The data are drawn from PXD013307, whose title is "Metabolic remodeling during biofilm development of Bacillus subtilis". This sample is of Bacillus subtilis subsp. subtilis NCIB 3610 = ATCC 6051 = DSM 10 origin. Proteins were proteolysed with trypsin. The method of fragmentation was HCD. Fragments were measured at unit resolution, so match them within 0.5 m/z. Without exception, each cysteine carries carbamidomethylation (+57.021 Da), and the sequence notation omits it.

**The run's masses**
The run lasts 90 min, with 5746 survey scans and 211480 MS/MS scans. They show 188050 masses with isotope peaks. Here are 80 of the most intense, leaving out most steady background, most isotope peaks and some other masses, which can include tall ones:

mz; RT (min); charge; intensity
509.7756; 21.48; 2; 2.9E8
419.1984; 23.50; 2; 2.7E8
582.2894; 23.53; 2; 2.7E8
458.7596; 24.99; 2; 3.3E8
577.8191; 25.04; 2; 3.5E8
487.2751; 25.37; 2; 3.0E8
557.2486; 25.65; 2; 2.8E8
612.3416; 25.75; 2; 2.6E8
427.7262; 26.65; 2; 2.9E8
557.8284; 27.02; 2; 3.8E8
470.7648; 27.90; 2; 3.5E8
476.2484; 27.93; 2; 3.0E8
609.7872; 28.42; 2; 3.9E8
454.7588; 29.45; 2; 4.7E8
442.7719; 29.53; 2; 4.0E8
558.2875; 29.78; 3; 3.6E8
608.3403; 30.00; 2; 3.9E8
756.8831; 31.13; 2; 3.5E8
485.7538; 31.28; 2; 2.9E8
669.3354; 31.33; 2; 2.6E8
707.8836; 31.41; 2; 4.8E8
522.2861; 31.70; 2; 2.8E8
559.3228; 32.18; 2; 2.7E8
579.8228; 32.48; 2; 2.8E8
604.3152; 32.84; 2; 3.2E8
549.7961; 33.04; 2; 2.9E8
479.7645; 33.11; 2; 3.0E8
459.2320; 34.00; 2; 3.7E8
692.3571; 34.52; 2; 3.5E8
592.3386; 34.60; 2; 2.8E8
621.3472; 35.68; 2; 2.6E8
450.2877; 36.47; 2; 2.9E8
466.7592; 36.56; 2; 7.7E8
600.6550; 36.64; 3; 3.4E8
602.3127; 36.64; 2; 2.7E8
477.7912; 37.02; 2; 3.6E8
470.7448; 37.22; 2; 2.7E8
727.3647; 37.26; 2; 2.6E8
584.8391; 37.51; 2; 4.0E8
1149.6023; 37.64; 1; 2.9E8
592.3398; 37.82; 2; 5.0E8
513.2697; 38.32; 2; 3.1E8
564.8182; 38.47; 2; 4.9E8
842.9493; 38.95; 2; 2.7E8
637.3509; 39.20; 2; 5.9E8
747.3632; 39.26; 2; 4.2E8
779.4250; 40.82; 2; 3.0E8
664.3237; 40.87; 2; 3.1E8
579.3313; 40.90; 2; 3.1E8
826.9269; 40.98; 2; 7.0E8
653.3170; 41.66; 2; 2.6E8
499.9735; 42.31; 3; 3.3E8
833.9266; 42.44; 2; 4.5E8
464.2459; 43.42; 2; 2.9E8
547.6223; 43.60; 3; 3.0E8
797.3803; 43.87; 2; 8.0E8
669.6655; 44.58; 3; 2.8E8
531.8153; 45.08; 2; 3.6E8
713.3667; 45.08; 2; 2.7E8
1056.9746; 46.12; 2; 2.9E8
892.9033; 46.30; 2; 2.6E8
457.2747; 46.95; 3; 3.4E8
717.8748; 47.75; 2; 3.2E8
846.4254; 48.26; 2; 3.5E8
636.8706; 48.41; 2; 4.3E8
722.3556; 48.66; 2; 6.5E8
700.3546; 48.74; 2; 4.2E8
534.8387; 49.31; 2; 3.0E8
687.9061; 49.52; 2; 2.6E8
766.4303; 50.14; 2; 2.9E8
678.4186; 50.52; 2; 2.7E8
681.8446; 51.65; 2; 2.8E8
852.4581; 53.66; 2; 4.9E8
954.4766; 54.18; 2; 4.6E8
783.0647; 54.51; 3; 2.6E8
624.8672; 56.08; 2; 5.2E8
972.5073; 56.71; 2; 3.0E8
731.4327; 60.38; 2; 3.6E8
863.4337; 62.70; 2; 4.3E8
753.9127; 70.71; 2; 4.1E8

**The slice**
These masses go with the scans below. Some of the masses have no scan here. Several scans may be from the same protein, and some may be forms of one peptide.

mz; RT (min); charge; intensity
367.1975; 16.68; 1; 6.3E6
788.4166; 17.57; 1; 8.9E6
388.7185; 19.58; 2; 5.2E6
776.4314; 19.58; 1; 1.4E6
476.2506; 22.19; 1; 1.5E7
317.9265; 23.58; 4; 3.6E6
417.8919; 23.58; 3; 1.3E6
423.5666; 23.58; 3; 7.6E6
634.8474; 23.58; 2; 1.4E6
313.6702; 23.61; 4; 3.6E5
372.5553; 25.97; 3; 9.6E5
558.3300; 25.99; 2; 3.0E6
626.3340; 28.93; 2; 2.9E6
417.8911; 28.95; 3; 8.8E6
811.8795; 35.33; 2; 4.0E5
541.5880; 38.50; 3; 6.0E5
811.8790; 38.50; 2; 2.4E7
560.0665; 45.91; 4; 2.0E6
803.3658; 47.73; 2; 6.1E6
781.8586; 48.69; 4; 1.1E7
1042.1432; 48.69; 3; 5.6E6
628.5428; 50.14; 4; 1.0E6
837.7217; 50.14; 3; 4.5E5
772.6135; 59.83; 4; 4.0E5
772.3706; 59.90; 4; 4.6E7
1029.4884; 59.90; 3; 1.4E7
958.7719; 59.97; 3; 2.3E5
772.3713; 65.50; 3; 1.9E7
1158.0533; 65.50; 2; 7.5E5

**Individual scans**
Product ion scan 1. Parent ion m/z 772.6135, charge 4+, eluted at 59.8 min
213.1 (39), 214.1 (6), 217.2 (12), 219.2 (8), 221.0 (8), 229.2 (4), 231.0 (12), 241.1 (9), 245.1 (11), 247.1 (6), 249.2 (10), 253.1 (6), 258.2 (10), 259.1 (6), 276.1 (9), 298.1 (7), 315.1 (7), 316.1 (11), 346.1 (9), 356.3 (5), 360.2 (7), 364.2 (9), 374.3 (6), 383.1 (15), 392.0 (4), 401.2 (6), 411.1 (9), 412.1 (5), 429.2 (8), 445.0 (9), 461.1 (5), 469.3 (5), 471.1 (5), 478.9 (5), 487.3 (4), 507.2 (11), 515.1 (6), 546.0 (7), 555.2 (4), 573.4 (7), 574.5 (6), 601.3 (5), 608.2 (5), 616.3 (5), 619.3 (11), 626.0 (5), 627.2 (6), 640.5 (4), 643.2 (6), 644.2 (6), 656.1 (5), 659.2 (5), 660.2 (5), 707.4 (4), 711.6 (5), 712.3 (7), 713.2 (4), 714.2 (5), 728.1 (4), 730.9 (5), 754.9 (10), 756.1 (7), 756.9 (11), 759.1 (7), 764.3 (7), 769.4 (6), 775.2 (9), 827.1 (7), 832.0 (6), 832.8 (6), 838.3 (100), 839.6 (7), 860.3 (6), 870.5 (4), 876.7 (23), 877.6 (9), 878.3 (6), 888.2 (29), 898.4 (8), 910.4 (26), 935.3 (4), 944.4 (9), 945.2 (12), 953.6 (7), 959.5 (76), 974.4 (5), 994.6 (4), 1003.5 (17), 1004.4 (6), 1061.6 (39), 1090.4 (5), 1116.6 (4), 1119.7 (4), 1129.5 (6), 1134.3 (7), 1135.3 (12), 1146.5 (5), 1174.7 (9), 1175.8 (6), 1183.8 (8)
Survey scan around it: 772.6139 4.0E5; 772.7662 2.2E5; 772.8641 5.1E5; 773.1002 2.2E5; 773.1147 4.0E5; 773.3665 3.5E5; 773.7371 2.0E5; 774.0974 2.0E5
Labelled peaks: 276.1 y2 +EK | 619.3 y5 +PFV | 775.2 y6 +R | 888.2 y7 +L | 445.0 y7^2 | 1146.5 y9 +EE | 769.4 y12^2 +DFE | 1003.5 y16^2 | 756.9 y18^3 +FD | 838.3 y20^3 +PF | 959.5 y23^3 +FTD | 213.1 b2 +LV | 360.2 b3 +F | 461.1 b4 +T | 258.2 y2-H2O
Plausible peptides:
#1 LVFTDPFFDHDTN(deam)DFEEELRPFVEK (0.85)
Source protein: Methylthioribose kinase (mtnK, O31663)

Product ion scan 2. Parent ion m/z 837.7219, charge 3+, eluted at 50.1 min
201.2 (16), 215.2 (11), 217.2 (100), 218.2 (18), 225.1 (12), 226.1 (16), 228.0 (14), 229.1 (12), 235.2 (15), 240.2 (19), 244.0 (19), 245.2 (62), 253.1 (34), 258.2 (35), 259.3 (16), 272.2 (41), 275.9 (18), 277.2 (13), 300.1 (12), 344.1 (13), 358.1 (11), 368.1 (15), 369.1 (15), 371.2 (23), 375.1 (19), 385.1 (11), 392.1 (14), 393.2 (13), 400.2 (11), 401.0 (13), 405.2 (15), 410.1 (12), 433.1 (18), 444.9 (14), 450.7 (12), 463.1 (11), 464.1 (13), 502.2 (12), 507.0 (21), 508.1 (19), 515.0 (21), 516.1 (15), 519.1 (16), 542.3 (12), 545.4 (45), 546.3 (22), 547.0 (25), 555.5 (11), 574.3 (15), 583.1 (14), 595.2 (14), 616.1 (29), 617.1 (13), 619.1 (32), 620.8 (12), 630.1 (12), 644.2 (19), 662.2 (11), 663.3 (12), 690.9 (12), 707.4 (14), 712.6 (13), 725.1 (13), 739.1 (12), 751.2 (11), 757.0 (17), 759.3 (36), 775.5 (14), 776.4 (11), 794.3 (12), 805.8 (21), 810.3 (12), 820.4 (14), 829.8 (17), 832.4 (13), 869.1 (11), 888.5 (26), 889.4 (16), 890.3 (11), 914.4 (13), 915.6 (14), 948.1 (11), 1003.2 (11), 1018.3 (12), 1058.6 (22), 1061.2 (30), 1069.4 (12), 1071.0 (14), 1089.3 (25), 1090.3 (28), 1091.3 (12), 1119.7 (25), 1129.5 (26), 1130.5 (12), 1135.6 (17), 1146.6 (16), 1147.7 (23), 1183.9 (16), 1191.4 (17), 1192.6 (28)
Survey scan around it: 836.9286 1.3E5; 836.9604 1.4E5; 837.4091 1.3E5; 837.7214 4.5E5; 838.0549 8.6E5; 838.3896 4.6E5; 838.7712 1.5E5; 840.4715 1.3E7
Relative to scan 1, the neutral mass is about 576.28 Da lighter. Recurring here: that scan's y6, y7, y9 and y16^2.
Labelled peaks: 375.1 y3 +VEK | 775.5 y6 +RPF | 888.5 y7 +L | 1146.6 y9 +EE | 1003.2 y16^2 | 245.2 b2 +PF | 392.1 b3 +F | 507.0 b4 +D | 644.2 b5 +H | 759.3 b6 +D | 1089.3 b9 +TND | 545.4 b9^2 | 217.2 a2 | 619.1 y5 or b10^2 | 889.4 y7 isotope
Plausible peptides:
#1 PFFDHDTNDFEEELRPFVEK (0.99)
Source protein: Methylthioribose kinase (mtnK, O31663)

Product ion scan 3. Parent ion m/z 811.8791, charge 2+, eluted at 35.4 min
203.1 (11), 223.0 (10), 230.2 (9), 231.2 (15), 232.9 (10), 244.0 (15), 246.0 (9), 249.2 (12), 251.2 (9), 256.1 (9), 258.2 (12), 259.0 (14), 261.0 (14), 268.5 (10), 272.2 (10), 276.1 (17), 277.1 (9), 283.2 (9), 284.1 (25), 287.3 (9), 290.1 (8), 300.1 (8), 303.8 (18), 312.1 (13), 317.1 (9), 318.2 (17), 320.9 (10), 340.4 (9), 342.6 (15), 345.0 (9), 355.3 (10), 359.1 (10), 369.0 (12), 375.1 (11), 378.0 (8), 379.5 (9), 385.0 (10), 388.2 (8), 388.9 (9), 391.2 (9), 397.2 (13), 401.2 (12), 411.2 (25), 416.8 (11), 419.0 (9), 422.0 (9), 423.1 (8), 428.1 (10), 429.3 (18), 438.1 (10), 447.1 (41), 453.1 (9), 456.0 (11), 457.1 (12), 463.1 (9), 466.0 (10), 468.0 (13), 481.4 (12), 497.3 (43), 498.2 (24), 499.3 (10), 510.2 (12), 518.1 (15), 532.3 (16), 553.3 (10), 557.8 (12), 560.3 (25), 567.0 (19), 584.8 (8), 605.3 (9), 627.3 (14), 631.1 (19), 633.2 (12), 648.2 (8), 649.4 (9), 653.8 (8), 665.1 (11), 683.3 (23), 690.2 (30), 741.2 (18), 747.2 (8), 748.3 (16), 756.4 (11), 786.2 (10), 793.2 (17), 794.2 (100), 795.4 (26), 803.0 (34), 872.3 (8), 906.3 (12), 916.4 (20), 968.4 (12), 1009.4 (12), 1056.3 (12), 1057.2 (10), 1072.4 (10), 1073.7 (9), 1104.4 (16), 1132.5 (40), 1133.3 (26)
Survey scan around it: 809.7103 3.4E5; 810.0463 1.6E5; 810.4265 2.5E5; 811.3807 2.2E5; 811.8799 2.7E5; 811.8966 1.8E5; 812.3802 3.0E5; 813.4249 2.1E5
Labelled peaks: 518.1 y4 | 633.2 y5 +D | 793.2 y6 +C | 906.3 y7 +L | 1132.5 y9 +PE | 276.1 b2 +QF | 259.0 b2-NH3 | 359.1 b3-H2O | 463.1 a4 | 803.0 p-H2O^2 | 1133.3 y9 isotope
Plausible peptides:
#1 QFTNPELCDITER (0.99)
Source protein: Methylthioribose kinase (mtnK, O31663)

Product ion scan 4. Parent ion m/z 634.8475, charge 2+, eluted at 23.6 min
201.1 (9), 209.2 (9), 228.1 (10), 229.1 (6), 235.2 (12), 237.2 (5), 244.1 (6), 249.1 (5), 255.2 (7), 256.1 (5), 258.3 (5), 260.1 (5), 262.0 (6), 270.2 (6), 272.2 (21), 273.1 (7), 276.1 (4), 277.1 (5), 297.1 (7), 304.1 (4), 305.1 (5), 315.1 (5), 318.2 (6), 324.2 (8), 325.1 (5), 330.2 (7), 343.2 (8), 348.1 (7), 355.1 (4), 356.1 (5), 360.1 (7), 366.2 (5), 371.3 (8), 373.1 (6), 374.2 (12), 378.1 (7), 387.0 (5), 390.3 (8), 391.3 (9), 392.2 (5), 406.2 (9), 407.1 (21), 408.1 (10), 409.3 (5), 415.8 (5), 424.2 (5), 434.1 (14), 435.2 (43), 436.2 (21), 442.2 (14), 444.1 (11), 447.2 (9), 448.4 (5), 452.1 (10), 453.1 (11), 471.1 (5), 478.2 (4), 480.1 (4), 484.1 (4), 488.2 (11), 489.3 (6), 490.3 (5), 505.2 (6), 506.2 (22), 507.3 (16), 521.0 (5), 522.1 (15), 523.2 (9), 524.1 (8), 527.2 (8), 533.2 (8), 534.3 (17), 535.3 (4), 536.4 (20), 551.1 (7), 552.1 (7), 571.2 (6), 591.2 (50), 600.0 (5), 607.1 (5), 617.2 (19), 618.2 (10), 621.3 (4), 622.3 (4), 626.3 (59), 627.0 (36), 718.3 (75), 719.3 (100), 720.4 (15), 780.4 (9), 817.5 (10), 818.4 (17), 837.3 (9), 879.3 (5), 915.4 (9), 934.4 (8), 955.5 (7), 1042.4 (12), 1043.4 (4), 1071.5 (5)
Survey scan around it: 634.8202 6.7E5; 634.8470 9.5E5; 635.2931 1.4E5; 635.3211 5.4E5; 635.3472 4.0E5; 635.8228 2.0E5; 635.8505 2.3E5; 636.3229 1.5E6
Labelled peaks: 272.2 y2 +PR | 371.3 y3 +V | 621.3 y5 +HL | 718.3 y6 +P | 817.5 y7 +V | 315.1 b3 +QGE | 452.1 b4 +H | 255.2 y2-NH3 | 297.1 b3-H2O | 434.1 b4-H2O | 435.2 b4-NH3 | 533.2 b5-H2O | 534.3 b5-NH3 | 424.2 a4 | 535.3 b5-NH3 isotope
Plausible peptides:
#1 QGEHVPHLVPR (0.99)
Source protein: Methylthioribose kinase (mtnK, O31663)

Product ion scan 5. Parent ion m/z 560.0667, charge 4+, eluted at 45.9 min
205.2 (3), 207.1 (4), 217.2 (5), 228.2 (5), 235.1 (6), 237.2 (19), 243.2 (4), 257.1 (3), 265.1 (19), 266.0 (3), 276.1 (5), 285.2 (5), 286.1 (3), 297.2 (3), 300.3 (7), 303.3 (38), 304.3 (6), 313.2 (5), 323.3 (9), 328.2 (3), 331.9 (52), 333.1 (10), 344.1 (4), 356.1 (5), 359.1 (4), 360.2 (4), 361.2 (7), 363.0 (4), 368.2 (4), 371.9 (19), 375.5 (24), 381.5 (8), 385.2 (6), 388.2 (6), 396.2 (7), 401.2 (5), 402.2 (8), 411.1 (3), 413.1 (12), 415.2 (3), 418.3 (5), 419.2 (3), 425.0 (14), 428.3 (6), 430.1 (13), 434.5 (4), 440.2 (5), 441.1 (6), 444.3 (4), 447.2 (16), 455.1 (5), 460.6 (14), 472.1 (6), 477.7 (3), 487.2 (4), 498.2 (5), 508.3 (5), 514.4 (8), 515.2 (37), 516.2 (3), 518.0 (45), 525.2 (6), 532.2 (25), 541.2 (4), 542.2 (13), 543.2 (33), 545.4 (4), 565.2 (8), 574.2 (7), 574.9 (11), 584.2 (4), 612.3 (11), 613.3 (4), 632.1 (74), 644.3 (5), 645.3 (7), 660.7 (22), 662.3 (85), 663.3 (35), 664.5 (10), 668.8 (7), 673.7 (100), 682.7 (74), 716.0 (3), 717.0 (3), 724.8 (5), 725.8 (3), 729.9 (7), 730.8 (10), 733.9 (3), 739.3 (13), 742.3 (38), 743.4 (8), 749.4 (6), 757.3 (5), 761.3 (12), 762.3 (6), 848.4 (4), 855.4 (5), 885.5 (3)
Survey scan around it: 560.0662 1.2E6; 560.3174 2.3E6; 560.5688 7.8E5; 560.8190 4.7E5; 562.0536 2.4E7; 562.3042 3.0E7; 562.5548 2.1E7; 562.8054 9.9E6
Labelled peaks: 303.3 y2 +KR | 418.3 y3 +D | 565.2 y4 +F | 662.3 y5 +P | 331.9 y5^2 | 761.3 y6 +V | 381.5 y6^2 | 660.7 y18^3 | 428.3 b4 | 612.3 b6 +LA | 749.4 b7 +H | 375.5 b7^2 | 425.0 b8^2 +V | 460.6 b9^2 +A | 518.0 b10^2 +D | 632.1 b12^2 +LD | 682.7 b13^2 +T | 739.3 b14^2 +I | 613.3 b6 isotope | 663.3 y5 isotope | 762.3 y6 isotope
Plausible peptides:
#1 RTIGLAHVADLDTIVPFDKR (0.99)
Source protein: Methylthioribose kinase (mtnK, O31663)

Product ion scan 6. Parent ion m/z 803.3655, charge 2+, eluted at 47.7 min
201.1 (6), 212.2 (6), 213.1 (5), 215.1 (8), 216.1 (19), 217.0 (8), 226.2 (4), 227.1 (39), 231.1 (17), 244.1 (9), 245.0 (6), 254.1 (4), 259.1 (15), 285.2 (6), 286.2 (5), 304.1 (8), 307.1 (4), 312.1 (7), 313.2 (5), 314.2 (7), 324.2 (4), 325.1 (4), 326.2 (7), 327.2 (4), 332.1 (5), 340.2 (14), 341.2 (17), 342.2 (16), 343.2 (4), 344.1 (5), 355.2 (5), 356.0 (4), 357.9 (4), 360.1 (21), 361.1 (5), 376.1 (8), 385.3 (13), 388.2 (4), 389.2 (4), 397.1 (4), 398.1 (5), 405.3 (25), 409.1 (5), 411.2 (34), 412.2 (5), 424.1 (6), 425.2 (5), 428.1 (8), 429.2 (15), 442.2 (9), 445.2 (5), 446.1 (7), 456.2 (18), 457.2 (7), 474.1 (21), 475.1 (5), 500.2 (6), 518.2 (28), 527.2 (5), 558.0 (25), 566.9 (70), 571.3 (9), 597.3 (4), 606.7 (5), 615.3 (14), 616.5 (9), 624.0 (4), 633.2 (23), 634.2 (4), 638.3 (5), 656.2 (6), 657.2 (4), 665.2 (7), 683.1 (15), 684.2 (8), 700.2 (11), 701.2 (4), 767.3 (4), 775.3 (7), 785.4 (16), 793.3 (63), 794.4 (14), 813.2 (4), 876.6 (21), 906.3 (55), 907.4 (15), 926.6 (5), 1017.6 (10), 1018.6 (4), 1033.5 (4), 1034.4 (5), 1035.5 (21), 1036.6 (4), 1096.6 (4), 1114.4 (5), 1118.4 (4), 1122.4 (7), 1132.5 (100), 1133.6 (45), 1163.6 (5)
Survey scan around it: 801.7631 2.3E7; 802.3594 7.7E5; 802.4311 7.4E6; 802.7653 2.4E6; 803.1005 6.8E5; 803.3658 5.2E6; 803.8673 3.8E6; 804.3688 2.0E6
Against scan 3, this peptide measures about 17.03 Da lighter. The peaks in common include that scan's y4, y5, y6, y7 and y9. Shifted by that mass: scan 3's b2 to 259.1.
Labelled peaks: 304.1 y2 +ER | 405.3 y3 +T | 518.2 y4 +I | 633.2 y5 +D | 793.3 y6 +C | 906.3 y7 +L | 1035.5 y8 +E | 1132.5 y9 +P | 566.9 y9^2 | 259.1 b2 +(pyro)-QF | 360.1 b3 +T | 474.1 b4 +N | 571.3 b5 +P | 700.2 b6 +E | 615.3 y5-H2O | 775.3 y6-H2O | 1114.4 y9-H2O | 456.2 b4-H2O | 683.1 b6-NH3 | 231.1 a2 | 332.1 a3 | 446.1 a4 | 361.1 b3 isotope | 475.1 b4 isotope | 634.2 y5 isotope | 684.2 b6-NH3 isotope | 701.2 b6 isotope | 907.4 y7 isotope | 1036.6 y8 isotope | 1133.6 y9 isotope
Plausible peptides:
#1 (pyro)-QFTNPELCDITER (0.99)
Source protein: Methylthioribose kinase (mtnK, O31663)

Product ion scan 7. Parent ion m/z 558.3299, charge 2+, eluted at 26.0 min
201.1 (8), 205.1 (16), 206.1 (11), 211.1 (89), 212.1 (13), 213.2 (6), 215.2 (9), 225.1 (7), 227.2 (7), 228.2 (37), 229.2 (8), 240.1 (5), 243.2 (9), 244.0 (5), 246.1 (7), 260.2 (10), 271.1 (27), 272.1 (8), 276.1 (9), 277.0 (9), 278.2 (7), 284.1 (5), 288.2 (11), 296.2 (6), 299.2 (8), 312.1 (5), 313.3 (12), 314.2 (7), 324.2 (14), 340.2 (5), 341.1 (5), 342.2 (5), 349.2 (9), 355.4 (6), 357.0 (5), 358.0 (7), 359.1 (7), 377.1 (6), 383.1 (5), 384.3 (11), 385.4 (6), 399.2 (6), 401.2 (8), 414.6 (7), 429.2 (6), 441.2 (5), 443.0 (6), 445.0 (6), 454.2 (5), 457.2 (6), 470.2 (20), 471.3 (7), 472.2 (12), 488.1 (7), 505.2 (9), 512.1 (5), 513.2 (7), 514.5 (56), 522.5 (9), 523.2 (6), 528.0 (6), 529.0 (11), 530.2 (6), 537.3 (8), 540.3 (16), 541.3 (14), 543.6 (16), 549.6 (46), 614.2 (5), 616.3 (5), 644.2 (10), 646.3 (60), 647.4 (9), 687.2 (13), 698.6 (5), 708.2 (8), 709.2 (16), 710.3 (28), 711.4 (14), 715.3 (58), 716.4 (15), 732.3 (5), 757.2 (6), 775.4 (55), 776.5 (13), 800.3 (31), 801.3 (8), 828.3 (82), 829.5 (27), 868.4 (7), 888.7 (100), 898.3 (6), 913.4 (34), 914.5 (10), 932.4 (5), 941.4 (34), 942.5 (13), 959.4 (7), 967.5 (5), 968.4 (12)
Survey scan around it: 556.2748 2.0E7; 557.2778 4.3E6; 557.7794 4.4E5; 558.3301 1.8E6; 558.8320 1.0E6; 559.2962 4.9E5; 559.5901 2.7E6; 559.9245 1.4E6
Labelled peaks: 288.2 y2 +IR | 401.2 y3 +L | 472.2 y4 +A | 646.3 y6 +SS | 775.4 y7 +E | 888.7 y8 +I | 228.2 b2 +AR | 470.2 b4 +IE | 644.2 b6 +SS | 715.3 b7 +A | 828.3 b8 +L | 941.4 b9 +I | 384.3 y3-NH3 | 211.1 b2-NH3 | 324.2 b3-NH3 | 540.3 b5-NH3 | 313.3 a3 | 271.1 y2-NH3 or y5-H2O^2 | 549.6 p-H2O^2 | 471.3 b4 isotope | 647.4 y6 isotope | 716.4 b7 isotope | 776.5 y7 isotope | 829.5 b8 isotope | 942.5 b9 isotope
Plausible peptides:
#1 ARIESSALIR (0.99)
Source protein: Methylthioribose kinase (mtnK, O31663)

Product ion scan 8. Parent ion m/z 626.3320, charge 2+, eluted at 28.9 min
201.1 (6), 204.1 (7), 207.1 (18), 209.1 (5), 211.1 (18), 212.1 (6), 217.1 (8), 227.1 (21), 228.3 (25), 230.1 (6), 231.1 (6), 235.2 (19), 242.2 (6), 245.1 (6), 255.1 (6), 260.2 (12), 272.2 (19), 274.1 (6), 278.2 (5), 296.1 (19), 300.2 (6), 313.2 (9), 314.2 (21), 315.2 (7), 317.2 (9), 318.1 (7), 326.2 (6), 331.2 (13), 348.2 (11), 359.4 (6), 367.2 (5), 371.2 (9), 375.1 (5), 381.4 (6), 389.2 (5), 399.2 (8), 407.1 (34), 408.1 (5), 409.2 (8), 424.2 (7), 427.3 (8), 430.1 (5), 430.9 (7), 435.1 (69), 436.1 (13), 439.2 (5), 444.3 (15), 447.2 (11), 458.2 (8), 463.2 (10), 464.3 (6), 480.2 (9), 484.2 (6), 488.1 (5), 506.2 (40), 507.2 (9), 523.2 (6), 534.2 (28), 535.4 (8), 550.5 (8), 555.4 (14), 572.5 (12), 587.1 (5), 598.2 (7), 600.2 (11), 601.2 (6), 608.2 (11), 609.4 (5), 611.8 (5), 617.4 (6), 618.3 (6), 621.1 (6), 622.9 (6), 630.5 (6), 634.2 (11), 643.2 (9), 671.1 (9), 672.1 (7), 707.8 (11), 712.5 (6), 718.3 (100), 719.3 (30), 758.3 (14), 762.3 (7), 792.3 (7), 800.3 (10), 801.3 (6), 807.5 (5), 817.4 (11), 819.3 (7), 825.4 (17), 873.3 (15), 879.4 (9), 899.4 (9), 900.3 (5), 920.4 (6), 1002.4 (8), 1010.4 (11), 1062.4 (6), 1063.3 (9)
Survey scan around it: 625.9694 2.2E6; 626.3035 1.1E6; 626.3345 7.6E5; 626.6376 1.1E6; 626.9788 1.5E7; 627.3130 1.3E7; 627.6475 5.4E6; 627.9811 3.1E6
Compared with scan 4, this peptide measures about 17.03 Da lighter. The peaks in common include scan 4's y2, y3, y6 and y7. Moved by the same mass: that scan's b4 to 435.1.
Labelled peaks: 272.2 y2 +PR | 371.2 y3 +V | 484.2 y4 +L | 718.3 y6 +PH | 817.4 y7 +V | 409.2 y7^2 | 435.1 b4 | 534.2 b5 +V | 255.1 y2-NH3 | 407.1 a4 | 436.1 b4 isotope | 535.4 b5 isotope | 719.3 y6 isotope
Plausible peptides:
#1 (pyro)-QGEHVPHLVPR (0.95)
Source protein: Methylthioribose kinase (mtnK, O31663)

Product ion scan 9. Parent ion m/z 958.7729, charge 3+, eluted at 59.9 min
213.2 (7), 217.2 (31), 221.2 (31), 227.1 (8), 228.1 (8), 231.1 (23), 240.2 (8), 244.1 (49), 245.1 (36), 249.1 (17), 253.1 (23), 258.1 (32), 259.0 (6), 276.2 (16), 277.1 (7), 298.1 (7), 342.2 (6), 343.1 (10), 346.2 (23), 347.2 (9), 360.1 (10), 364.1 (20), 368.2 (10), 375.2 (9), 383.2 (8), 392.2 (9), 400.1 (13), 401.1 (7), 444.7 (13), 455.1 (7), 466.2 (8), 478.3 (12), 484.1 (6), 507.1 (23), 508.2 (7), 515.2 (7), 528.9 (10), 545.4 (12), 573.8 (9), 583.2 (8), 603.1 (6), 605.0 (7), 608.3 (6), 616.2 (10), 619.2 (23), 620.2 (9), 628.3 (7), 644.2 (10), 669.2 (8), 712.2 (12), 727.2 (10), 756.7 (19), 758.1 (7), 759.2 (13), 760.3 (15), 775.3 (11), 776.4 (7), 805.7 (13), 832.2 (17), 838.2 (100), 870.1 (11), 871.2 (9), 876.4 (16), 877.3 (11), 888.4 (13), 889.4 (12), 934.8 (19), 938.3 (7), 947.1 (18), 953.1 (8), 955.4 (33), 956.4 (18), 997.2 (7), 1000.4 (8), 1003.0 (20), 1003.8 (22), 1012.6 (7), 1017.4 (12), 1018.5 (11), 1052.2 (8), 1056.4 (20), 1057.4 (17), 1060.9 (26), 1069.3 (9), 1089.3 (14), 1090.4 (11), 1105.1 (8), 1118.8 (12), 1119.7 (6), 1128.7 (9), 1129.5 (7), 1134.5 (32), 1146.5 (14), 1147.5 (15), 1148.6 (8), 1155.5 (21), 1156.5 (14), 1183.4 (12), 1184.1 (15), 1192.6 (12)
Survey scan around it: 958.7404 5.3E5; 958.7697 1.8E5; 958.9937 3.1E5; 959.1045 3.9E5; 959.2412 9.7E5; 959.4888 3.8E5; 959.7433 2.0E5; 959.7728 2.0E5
Relative to scan 2, this peptide measures about 363.15 Da heavier. Recurring here: scan 2's y3, y6, y7, y9 and y16^2. Shifted by that mass: that scan's b2 to 608.3 (b5 here).
Labelled peaks: 276.2 y2 +EK | 375.2 y3 +V | 619.2 y5 +PF | 775.3 y6 +R | 888.4 y7 +L | 1017.4 y8 +E | 1146.5 y9 +E | 712.2 y11^2 +FE | 934.8 y15^2 | 1003.0 y16^2 +H | 838.2 y20^3 | 249.1 b2 +FT | 364.1 b3 +D | 608.3 b5 +PF | 258.1 y2-H2O | 346.2 b3-H2O | 221.2 a2 | 231.1 b2-H2O or b4^2 | 620.2 y5 isotope | 776.4 y6 isotope
Plausible peptides:
#1 FTDPFFDHDTNDFEEELRPFVEK (0.99)
Source protein: Methylthioribose kinase (mtnK, O31663)

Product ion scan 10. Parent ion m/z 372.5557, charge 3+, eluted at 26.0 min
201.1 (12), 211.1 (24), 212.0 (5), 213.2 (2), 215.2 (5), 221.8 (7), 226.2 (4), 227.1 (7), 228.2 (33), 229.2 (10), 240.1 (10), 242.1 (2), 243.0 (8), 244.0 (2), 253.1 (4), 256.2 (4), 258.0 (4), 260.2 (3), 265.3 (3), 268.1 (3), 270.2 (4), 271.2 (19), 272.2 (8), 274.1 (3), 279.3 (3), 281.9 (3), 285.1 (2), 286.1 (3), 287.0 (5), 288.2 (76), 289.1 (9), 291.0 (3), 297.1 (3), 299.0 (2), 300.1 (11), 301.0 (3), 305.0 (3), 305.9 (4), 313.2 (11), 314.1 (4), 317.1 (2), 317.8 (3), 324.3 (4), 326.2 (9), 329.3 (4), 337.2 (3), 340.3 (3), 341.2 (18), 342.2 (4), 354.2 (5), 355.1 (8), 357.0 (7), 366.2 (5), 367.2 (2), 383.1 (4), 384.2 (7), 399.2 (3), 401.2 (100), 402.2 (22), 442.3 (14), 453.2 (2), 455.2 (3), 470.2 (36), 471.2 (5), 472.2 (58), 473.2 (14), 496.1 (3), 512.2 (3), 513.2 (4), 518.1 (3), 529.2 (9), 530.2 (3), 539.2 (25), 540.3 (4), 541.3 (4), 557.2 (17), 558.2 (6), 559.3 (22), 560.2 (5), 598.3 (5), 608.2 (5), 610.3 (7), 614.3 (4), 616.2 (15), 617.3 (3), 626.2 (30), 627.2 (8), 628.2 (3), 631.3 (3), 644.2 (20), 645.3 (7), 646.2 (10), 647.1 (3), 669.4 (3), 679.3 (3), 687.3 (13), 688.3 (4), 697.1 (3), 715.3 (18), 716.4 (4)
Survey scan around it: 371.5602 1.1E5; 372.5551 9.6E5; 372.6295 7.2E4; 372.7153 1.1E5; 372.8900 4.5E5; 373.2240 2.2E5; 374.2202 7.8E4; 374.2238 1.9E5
The same neutral mass as scan 7, at another charge and at about the same time. Shared peaks include that scan's b2, b4, b6, b7, y2, y3, y4 and y6.
Labelled peaks: 288.2 y2 +IR | 401.2 y3 +L | 201.1 y3^2 | 472.2 y4 +A | 559.3 y5 +S | 646.2 y6 +S | 228.2 b2 +AR | 341.2 b3 +I | 470.2 b4 +E | 557.2 b5 +S | 644.2 b6 +S | 715.3 b7 +A | 539.2 b5-H2O | 626.2 b6-H2O | 313.2 a3 | 402.2 y3 isotope | 473.2 y4 isotope | 558.2 b5 isotope | 560.2 y5 isotope | 645.3 b6 isotope | 647.1 y6 isotope | 716.4 b7 isotope
Plausible peptides:
#1 ARIESSALIR (0.99)
Source protein: Methylthioribose kinase (mtnK, O31663)

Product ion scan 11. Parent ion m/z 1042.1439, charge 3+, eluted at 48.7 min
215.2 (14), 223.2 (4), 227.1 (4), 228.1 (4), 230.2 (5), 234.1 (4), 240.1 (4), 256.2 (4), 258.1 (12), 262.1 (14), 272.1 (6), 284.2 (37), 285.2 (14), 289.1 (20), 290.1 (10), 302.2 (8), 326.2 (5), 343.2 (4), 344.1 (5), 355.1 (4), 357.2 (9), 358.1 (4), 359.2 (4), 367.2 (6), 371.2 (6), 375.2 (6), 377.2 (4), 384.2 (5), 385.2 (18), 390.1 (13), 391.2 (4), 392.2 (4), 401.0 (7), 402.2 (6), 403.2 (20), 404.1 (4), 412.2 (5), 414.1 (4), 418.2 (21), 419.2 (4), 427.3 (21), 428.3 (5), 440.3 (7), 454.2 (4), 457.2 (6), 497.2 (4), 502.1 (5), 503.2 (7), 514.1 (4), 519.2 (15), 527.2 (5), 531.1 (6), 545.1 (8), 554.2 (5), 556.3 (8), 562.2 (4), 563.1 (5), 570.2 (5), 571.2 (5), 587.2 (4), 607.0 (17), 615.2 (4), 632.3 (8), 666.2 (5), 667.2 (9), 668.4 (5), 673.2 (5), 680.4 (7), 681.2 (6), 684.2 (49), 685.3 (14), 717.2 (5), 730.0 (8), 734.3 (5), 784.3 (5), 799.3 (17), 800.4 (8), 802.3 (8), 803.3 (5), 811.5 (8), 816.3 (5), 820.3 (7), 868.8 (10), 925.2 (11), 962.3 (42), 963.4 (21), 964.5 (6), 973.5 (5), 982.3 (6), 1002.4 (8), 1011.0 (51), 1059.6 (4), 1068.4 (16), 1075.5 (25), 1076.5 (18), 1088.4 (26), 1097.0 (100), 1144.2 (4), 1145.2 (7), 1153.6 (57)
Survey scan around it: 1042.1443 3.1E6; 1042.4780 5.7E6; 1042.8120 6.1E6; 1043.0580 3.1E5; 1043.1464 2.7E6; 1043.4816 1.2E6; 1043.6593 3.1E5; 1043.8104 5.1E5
Labelled peaks: 290.1 y2 +DR | 427.3 y3 +H | 556.3 y4 +E | 684.2 y5 +Q | 799.3 y6 +D | 962.3 y7 +Y | 1075.5 y8 +I | 607.0 y9^2 +H | 811.5 y12^2 +YVF | 868.8 y13^2 +N | 925.2 y14^2 +L | 1011.0 y16^2 +GN | 1068.4 y17^2 +D | 1097.0 y18^2 +G | 302.2 b3 +STL | 403.2 b4 +T | 563.1 b5 +C | 820.3 b7 +QE | 272.1 y2-H2O | 667.2 y5-NH3 | 284.2 b3-H2O | 385.2 b4-H2O | 545.1 b5-H2O | 802.3 b7-H2O | 404.1 b4 isotope | 428.3 y3 isotope | 668.4 y5-NH3 isotope | 685.3 y5 isotope | 800.4 y6 isotope | 963.4 y7 isotope | 1076.5 y8 isotope
Plausible peptides:
#1 STLTCQEIGDGNLNYVFHIYDQEHDR (0.99)
Source protein: Methylthioribose kinase (mtnK, O31663)

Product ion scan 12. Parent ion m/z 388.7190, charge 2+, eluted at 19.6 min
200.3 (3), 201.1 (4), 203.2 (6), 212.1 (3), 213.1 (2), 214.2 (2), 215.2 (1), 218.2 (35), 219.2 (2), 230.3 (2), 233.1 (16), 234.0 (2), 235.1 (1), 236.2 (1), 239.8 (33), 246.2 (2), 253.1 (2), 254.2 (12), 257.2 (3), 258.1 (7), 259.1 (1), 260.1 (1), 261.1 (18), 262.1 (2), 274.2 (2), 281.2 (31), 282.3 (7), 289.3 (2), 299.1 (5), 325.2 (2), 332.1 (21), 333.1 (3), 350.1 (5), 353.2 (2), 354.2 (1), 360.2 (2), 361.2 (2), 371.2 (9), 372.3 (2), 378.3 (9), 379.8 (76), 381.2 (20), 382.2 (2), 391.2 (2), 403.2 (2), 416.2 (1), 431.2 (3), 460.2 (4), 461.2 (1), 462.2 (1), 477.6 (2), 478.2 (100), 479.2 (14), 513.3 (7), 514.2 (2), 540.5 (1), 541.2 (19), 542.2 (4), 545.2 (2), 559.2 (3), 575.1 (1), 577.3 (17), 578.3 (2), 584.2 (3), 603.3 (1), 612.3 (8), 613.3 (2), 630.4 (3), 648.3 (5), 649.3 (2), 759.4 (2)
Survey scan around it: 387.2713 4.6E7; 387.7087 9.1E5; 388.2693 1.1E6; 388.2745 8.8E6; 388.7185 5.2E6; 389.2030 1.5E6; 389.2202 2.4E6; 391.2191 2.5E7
Labelled peaks: 218.2 y2 +AK | 381.2 y3 +Y | 478.2 y4 +P | 239.8 y4^2 | 577.3 y5 +V | 648.3 y6 +A | 299.1 b3 +QAV | 559.2 b5 +PY | 630.4 b6 +A | 201.1 y2-NH3 | 460.2 y4-H2O | 281.2 b3-H2O | 378.3 b4-H2O | 541.2 b5-H2O | 612.3 b6-H2O | 379.8 p-H2O^2 | 382.2 y3 isotope | 461.2 y4-H2O isotope | 479.2 y4 isotope | 578.3 y5 isotope | 649.3 y6 isotope
Plausible peptides:
#1 QAVPYAK (0.99)
Source protein: Methylthioribose kinase (mtnK, O31663)

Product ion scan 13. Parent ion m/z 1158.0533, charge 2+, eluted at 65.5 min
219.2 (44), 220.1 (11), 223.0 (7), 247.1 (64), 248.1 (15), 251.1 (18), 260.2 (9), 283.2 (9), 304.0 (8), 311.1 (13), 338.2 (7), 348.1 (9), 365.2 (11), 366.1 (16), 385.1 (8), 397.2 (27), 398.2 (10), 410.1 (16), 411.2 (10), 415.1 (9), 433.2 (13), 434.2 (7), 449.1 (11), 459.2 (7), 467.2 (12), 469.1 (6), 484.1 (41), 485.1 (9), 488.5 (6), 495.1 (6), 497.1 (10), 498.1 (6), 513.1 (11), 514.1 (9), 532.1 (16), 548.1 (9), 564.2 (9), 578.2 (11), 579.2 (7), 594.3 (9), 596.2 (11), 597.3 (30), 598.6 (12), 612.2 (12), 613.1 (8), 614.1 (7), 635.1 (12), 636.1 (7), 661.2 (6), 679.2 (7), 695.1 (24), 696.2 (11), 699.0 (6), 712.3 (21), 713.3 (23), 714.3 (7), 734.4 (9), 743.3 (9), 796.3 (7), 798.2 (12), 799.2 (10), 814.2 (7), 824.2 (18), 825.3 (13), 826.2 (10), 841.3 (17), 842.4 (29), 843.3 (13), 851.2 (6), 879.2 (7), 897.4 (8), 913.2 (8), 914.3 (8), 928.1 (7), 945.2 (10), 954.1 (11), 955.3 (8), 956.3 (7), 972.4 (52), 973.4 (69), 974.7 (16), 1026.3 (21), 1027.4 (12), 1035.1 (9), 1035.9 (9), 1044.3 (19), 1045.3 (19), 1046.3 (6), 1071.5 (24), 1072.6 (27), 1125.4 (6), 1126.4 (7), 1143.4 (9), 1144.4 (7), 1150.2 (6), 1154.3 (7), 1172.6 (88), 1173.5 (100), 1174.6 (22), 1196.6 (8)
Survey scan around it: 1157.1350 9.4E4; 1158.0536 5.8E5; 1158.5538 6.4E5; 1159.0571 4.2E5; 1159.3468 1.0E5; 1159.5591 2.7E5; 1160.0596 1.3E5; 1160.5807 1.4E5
Labelled peaks: 260.2 y2 +LK | 397.2 y3 +H | 484.1 y4 +S | 597.3 y5 +L | 712.3 y6 +D | 841.3 y7 +E | 972.4 y8 +M | 1071.5 y9 +V | 1172.6 y10 +T | 1035.1 y18^2 | 247.1 b2 +VF | 410.1 b3 +Y | 497.1 b4 +S | 612.2 b5 +D | 713.3 b6 +T | 842.4 b7 +E | 973.4 b8 +M | 1044.3 b9 +A | 1143.4 b10 +V | 467.2 y4-NH3 | 594.3 b5-H2O | 824.2 b7-H2O | 1026.3 b9-H2O | 1125.4 b10-H2O | 219.2 a2 | 469.1 a4 | 814.2 a7 | 398.2 y3 isotope | 485.1 y4 isotope | 714.3 b6 isotope | 843.3 b7 isotope | 1027.4 b9-H2O isotope | 1144.4 b10 isotope
Plausible peptides:
#1 VFYSDTEMAVTVMEDLSHLK (0.99)
Source protein: Methylthioribose kinase (mtnK, O31663)

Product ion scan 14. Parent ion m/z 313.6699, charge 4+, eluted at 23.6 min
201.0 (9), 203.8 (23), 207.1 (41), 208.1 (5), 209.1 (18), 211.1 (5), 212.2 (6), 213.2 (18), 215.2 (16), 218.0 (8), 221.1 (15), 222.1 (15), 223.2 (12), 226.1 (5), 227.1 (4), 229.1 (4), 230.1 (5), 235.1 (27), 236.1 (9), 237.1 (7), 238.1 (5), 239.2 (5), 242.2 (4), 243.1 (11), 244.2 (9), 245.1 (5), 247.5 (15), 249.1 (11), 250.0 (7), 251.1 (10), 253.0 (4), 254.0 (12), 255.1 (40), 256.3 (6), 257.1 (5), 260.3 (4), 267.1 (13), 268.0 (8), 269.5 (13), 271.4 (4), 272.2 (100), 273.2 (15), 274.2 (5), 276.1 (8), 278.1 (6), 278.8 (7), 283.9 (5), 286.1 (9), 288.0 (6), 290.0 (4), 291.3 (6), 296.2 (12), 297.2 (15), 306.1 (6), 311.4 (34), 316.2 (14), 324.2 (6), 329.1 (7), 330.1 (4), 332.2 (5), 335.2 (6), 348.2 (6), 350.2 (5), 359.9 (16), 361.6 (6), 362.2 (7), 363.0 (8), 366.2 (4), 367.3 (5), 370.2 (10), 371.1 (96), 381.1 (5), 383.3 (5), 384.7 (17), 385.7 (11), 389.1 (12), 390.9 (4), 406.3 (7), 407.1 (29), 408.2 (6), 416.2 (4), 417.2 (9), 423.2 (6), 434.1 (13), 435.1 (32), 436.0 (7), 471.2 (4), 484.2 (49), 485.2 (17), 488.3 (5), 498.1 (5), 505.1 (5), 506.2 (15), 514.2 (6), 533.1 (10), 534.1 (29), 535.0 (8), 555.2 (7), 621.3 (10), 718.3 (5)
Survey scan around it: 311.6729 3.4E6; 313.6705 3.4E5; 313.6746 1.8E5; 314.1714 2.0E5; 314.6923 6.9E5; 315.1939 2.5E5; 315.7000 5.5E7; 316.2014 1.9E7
Same neutral mass as scan 8, in a different charge state, but 5 min earlier. The peaks in common include that scan's b4, b5, y2, y3, y4 and y6.
Labelled peaks: 272.2 y2 +PR | 371.1 y3 +V | 484.2 y4 +L | 621.3 y5 +H | 311.4 y5^2 | 718.3 y6 +P | 435.1 b4 | 534.1 b5 +V | 316.2 b6^2 +P | 384.7 b7^2 +H | 255.1 y2-NH3 | 407.1 a4 | 359.9 y6^2 or b10^3 | 436.0 b4 isotope | 485.2 y4 isotope | 535.0 b5 isotope
Plausible peptides:
#1 (pyro)-QGEHVPHLVPR (0.99)
Source protein: Methylthioribose kinase (mtnK, O31663)

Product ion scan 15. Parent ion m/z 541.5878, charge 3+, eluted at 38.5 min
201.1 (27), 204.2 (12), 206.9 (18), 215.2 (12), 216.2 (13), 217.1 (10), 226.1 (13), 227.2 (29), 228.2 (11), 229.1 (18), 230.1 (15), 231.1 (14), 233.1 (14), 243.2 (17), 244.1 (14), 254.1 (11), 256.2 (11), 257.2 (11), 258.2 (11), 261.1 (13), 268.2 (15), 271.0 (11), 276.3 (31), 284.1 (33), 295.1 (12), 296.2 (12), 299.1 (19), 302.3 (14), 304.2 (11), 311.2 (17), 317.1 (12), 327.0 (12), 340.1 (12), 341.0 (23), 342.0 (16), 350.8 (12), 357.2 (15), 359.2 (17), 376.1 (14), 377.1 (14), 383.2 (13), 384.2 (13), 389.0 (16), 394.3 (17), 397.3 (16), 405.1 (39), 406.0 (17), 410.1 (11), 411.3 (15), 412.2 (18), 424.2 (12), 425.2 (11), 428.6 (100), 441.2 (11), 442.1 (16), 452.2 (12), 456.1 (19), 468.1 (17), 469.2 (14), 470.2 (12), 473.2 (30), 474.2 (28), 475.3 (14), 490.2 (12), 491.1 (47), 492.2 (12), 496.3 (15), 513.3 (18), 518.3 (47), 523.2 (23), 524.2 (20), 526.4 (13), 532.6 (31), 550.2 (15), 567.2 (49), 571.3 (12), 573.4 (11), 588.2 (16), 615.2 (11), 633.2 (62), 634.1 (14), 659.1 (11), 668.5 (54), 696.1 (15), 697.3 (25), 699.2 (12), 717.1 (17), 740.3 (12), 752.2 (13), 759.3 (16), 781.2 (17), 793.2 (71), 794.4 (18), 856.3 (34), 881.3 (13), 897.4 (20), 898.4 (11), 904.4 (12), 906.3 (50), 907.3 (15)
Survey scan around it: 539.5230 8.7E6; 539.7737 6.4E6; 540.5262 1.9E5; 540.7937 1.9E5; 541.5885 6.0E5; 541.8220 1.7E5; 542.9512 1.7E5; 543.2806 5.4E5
Same neutral mass as scan 3, at another charge, but 3 min later. Shared peaks include scan 3's y5, y6 and y7.
Labelled peaks: 405.1 y3 +TER | 633.2 y5 +DI | 793.2 y6 +C | 397.3 y6^2 | 906.3 y7 +L | 567.2 y9^2 +PE | 377.1 b3 +QFT | 491.1 b4 +N | 588.2 b5 +P | 359.2 b6^2 +E | 473.2 b4-H2O | 518.3 y4 or y8^2 | 492.2 b4 isotope | 634.1 y5 isotope | 794.4 y6 isotope | 907.3 y7 isotope
Plausible peptides:
#1 QFTNPELCDITER (0.99)
Source protein: Methylthioribose kinase (mtnK, O31663)

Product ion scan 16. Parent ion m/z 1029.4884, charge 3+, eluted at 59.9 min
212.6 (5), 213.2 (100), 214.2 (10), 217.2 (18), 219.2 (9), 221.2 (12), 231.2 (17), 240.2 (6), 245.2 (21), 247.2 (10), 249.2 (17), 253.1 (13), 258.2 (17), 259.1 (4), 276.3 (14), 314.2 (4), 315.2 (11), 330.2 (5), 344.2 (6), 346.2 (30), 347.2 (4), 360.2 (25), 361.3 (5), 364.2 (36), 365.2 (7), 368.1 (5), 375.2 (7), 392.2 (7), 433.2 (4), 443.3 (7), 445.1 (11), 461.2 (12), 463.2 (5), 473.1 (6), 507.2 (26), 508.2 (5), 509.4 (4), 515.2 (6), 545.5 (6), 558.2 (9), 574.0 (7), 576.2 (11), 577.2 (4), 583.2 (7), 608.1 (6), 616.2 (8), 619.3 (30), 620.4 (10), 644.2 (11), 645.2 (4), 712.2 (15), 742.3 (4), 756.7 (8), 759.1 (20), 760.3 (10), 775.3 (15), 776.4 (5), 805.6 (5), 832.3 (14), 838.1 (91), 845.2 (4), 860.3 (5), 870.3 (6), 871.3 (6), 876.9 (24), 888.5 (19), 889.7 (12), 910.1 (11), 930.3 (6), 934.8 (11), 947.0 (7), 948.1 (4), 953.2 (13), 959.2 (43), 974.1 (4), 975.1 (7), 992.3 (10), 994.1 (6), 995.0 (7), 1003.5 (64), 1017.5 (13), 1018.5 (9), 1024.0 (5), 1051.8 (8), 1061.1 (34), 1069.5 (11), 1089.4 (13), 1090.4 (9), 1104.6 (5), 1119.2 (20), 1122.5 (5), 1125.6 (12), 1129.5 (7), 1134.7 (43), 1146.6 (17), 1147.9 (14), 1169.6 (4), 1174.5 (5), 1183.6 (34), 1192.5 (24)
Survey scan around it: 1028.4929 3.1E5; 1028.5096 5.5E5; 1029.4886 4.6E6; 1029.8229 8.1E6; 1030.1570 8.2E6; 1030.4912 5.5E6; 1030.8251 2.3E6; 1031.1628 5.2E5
Relative to scan 1, the neutral mass is about 0.98 Da lighter. Shared peaks include that scan's b4, y2, y5, y7, y9, y16^2, y20^3 and y23^3.
Labelled peaks: 276.3 y2 +EK | 375.2 y3 +V | 619.3 y5 +PF | 888.5 y7 +LR | 1017.5 y8 +E | 1146.6 y9 +E | 876.9 y14^2 | 1003.5 y16^2 +HD | 838.1 y20^3 | 959.2 y23^3 +FTD | 213.2 b2 +LV | 360.2 b3 +F | 461.2 b4 +T | 576.2 b5 +D | 443.3 b4-H2O | 558.2 b5-H2O | 433.2 a4 | 775.3 y6 or b13^2 | 361.3 b3 isotope | 577.2 b5 isotope | 620.4 y5 isotope | 1018.5 y8 isotope
Plausible peptides:
#1 LVFTDPFFDHDTNDFEEELRPFVEK (0.99)
Source protein: Methylthioribose kinase (mtnK, O31663)

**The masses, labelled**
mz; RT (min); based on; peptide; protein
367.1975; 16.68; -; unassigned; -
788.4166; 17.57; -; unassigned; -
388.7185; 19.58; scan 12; QAVPYAK; mtnK
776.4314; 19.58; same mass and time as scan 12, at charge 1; QAVPYAK; mtnK
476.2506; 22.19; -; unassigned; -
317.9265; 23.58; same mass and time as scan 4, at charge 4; QGEHVPHLVPR; mtnK
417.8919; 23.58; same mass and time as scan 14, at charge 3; (pyro)-QGEHVPHLVPR; mtnK
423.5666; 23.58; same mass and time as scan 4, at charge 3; QGEHVPHLVPR; mtnK
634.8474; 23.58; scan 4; QGEHVPHLVPR; mtnK
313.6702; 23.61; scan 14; (pyro)-QGEHVPHLVPR; mtnK
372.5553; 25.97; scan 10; ARIESSALIR; mtnK
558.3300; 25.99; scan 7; ARIESSALIR; mtnK
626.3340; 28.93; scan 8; (pyro)-QGEHVPHLVPR; mtnK
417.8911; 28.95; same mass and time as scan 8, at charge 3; (pyro)-QGEHVPHLVPR; mtnK
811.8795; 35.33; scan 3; QFTNPELCDITER; mtnK
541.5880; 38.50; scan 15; QFTNPELCDITER; mtnK
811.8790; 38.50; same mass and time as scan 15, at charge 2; QFTNPELCDITER; mtnK
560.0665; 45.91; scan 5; RTIGLAHVADLDTIVPFDKR; mtnK
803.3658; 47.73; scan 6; (pyro)-QFTNPELCDITER; mtnK
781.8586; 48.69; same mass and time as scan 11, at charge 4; STLTCQEIGDGNLNYVFHIYDQEHDR; mtnK
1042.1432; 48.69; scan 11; STLTCQEIGDGNLNYVFHIYDQEHDR; mtnK
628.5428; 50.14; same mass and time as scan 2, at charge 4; PFFDHDTNDFEEELRPFVEK; mtnK
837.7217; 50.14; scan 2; PFFDHDTNDFEEELRPFVEK; mtnK
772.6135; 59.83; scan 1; LVFTDPFFDHDTN(deam)DFEEELRPFVEK; mtnK
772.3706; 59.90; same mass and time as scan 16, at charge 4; LVFTDPFFDHDTNDFEEELRPFVEK; mtnK
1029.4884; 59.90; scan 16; LVFTDPFFDHDTNDFEEELRPFVEK; mtnK
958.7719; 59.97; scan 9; FTDPFFDHDTNDFEEELRPFVEK; mtnK
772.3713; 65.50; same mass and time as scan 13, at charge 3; VFYSDTEMAVTVMEDLSHLK; mtnK
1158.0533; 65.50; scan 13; VFYSDTEMAVTVMEDLSHLK; mtnK

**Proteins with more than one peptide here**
- Scans 1, 2, 3, 4, 5, 6, 7, 8, 9, 10, 11, 12, 13, 14, 15 and 16: 10 peptides of Methylthioribose kinase (mtnK, O31663). These scans cover residues 31-56, 62-68, 81-121, 167-204 and 341-360 of its 397 residues.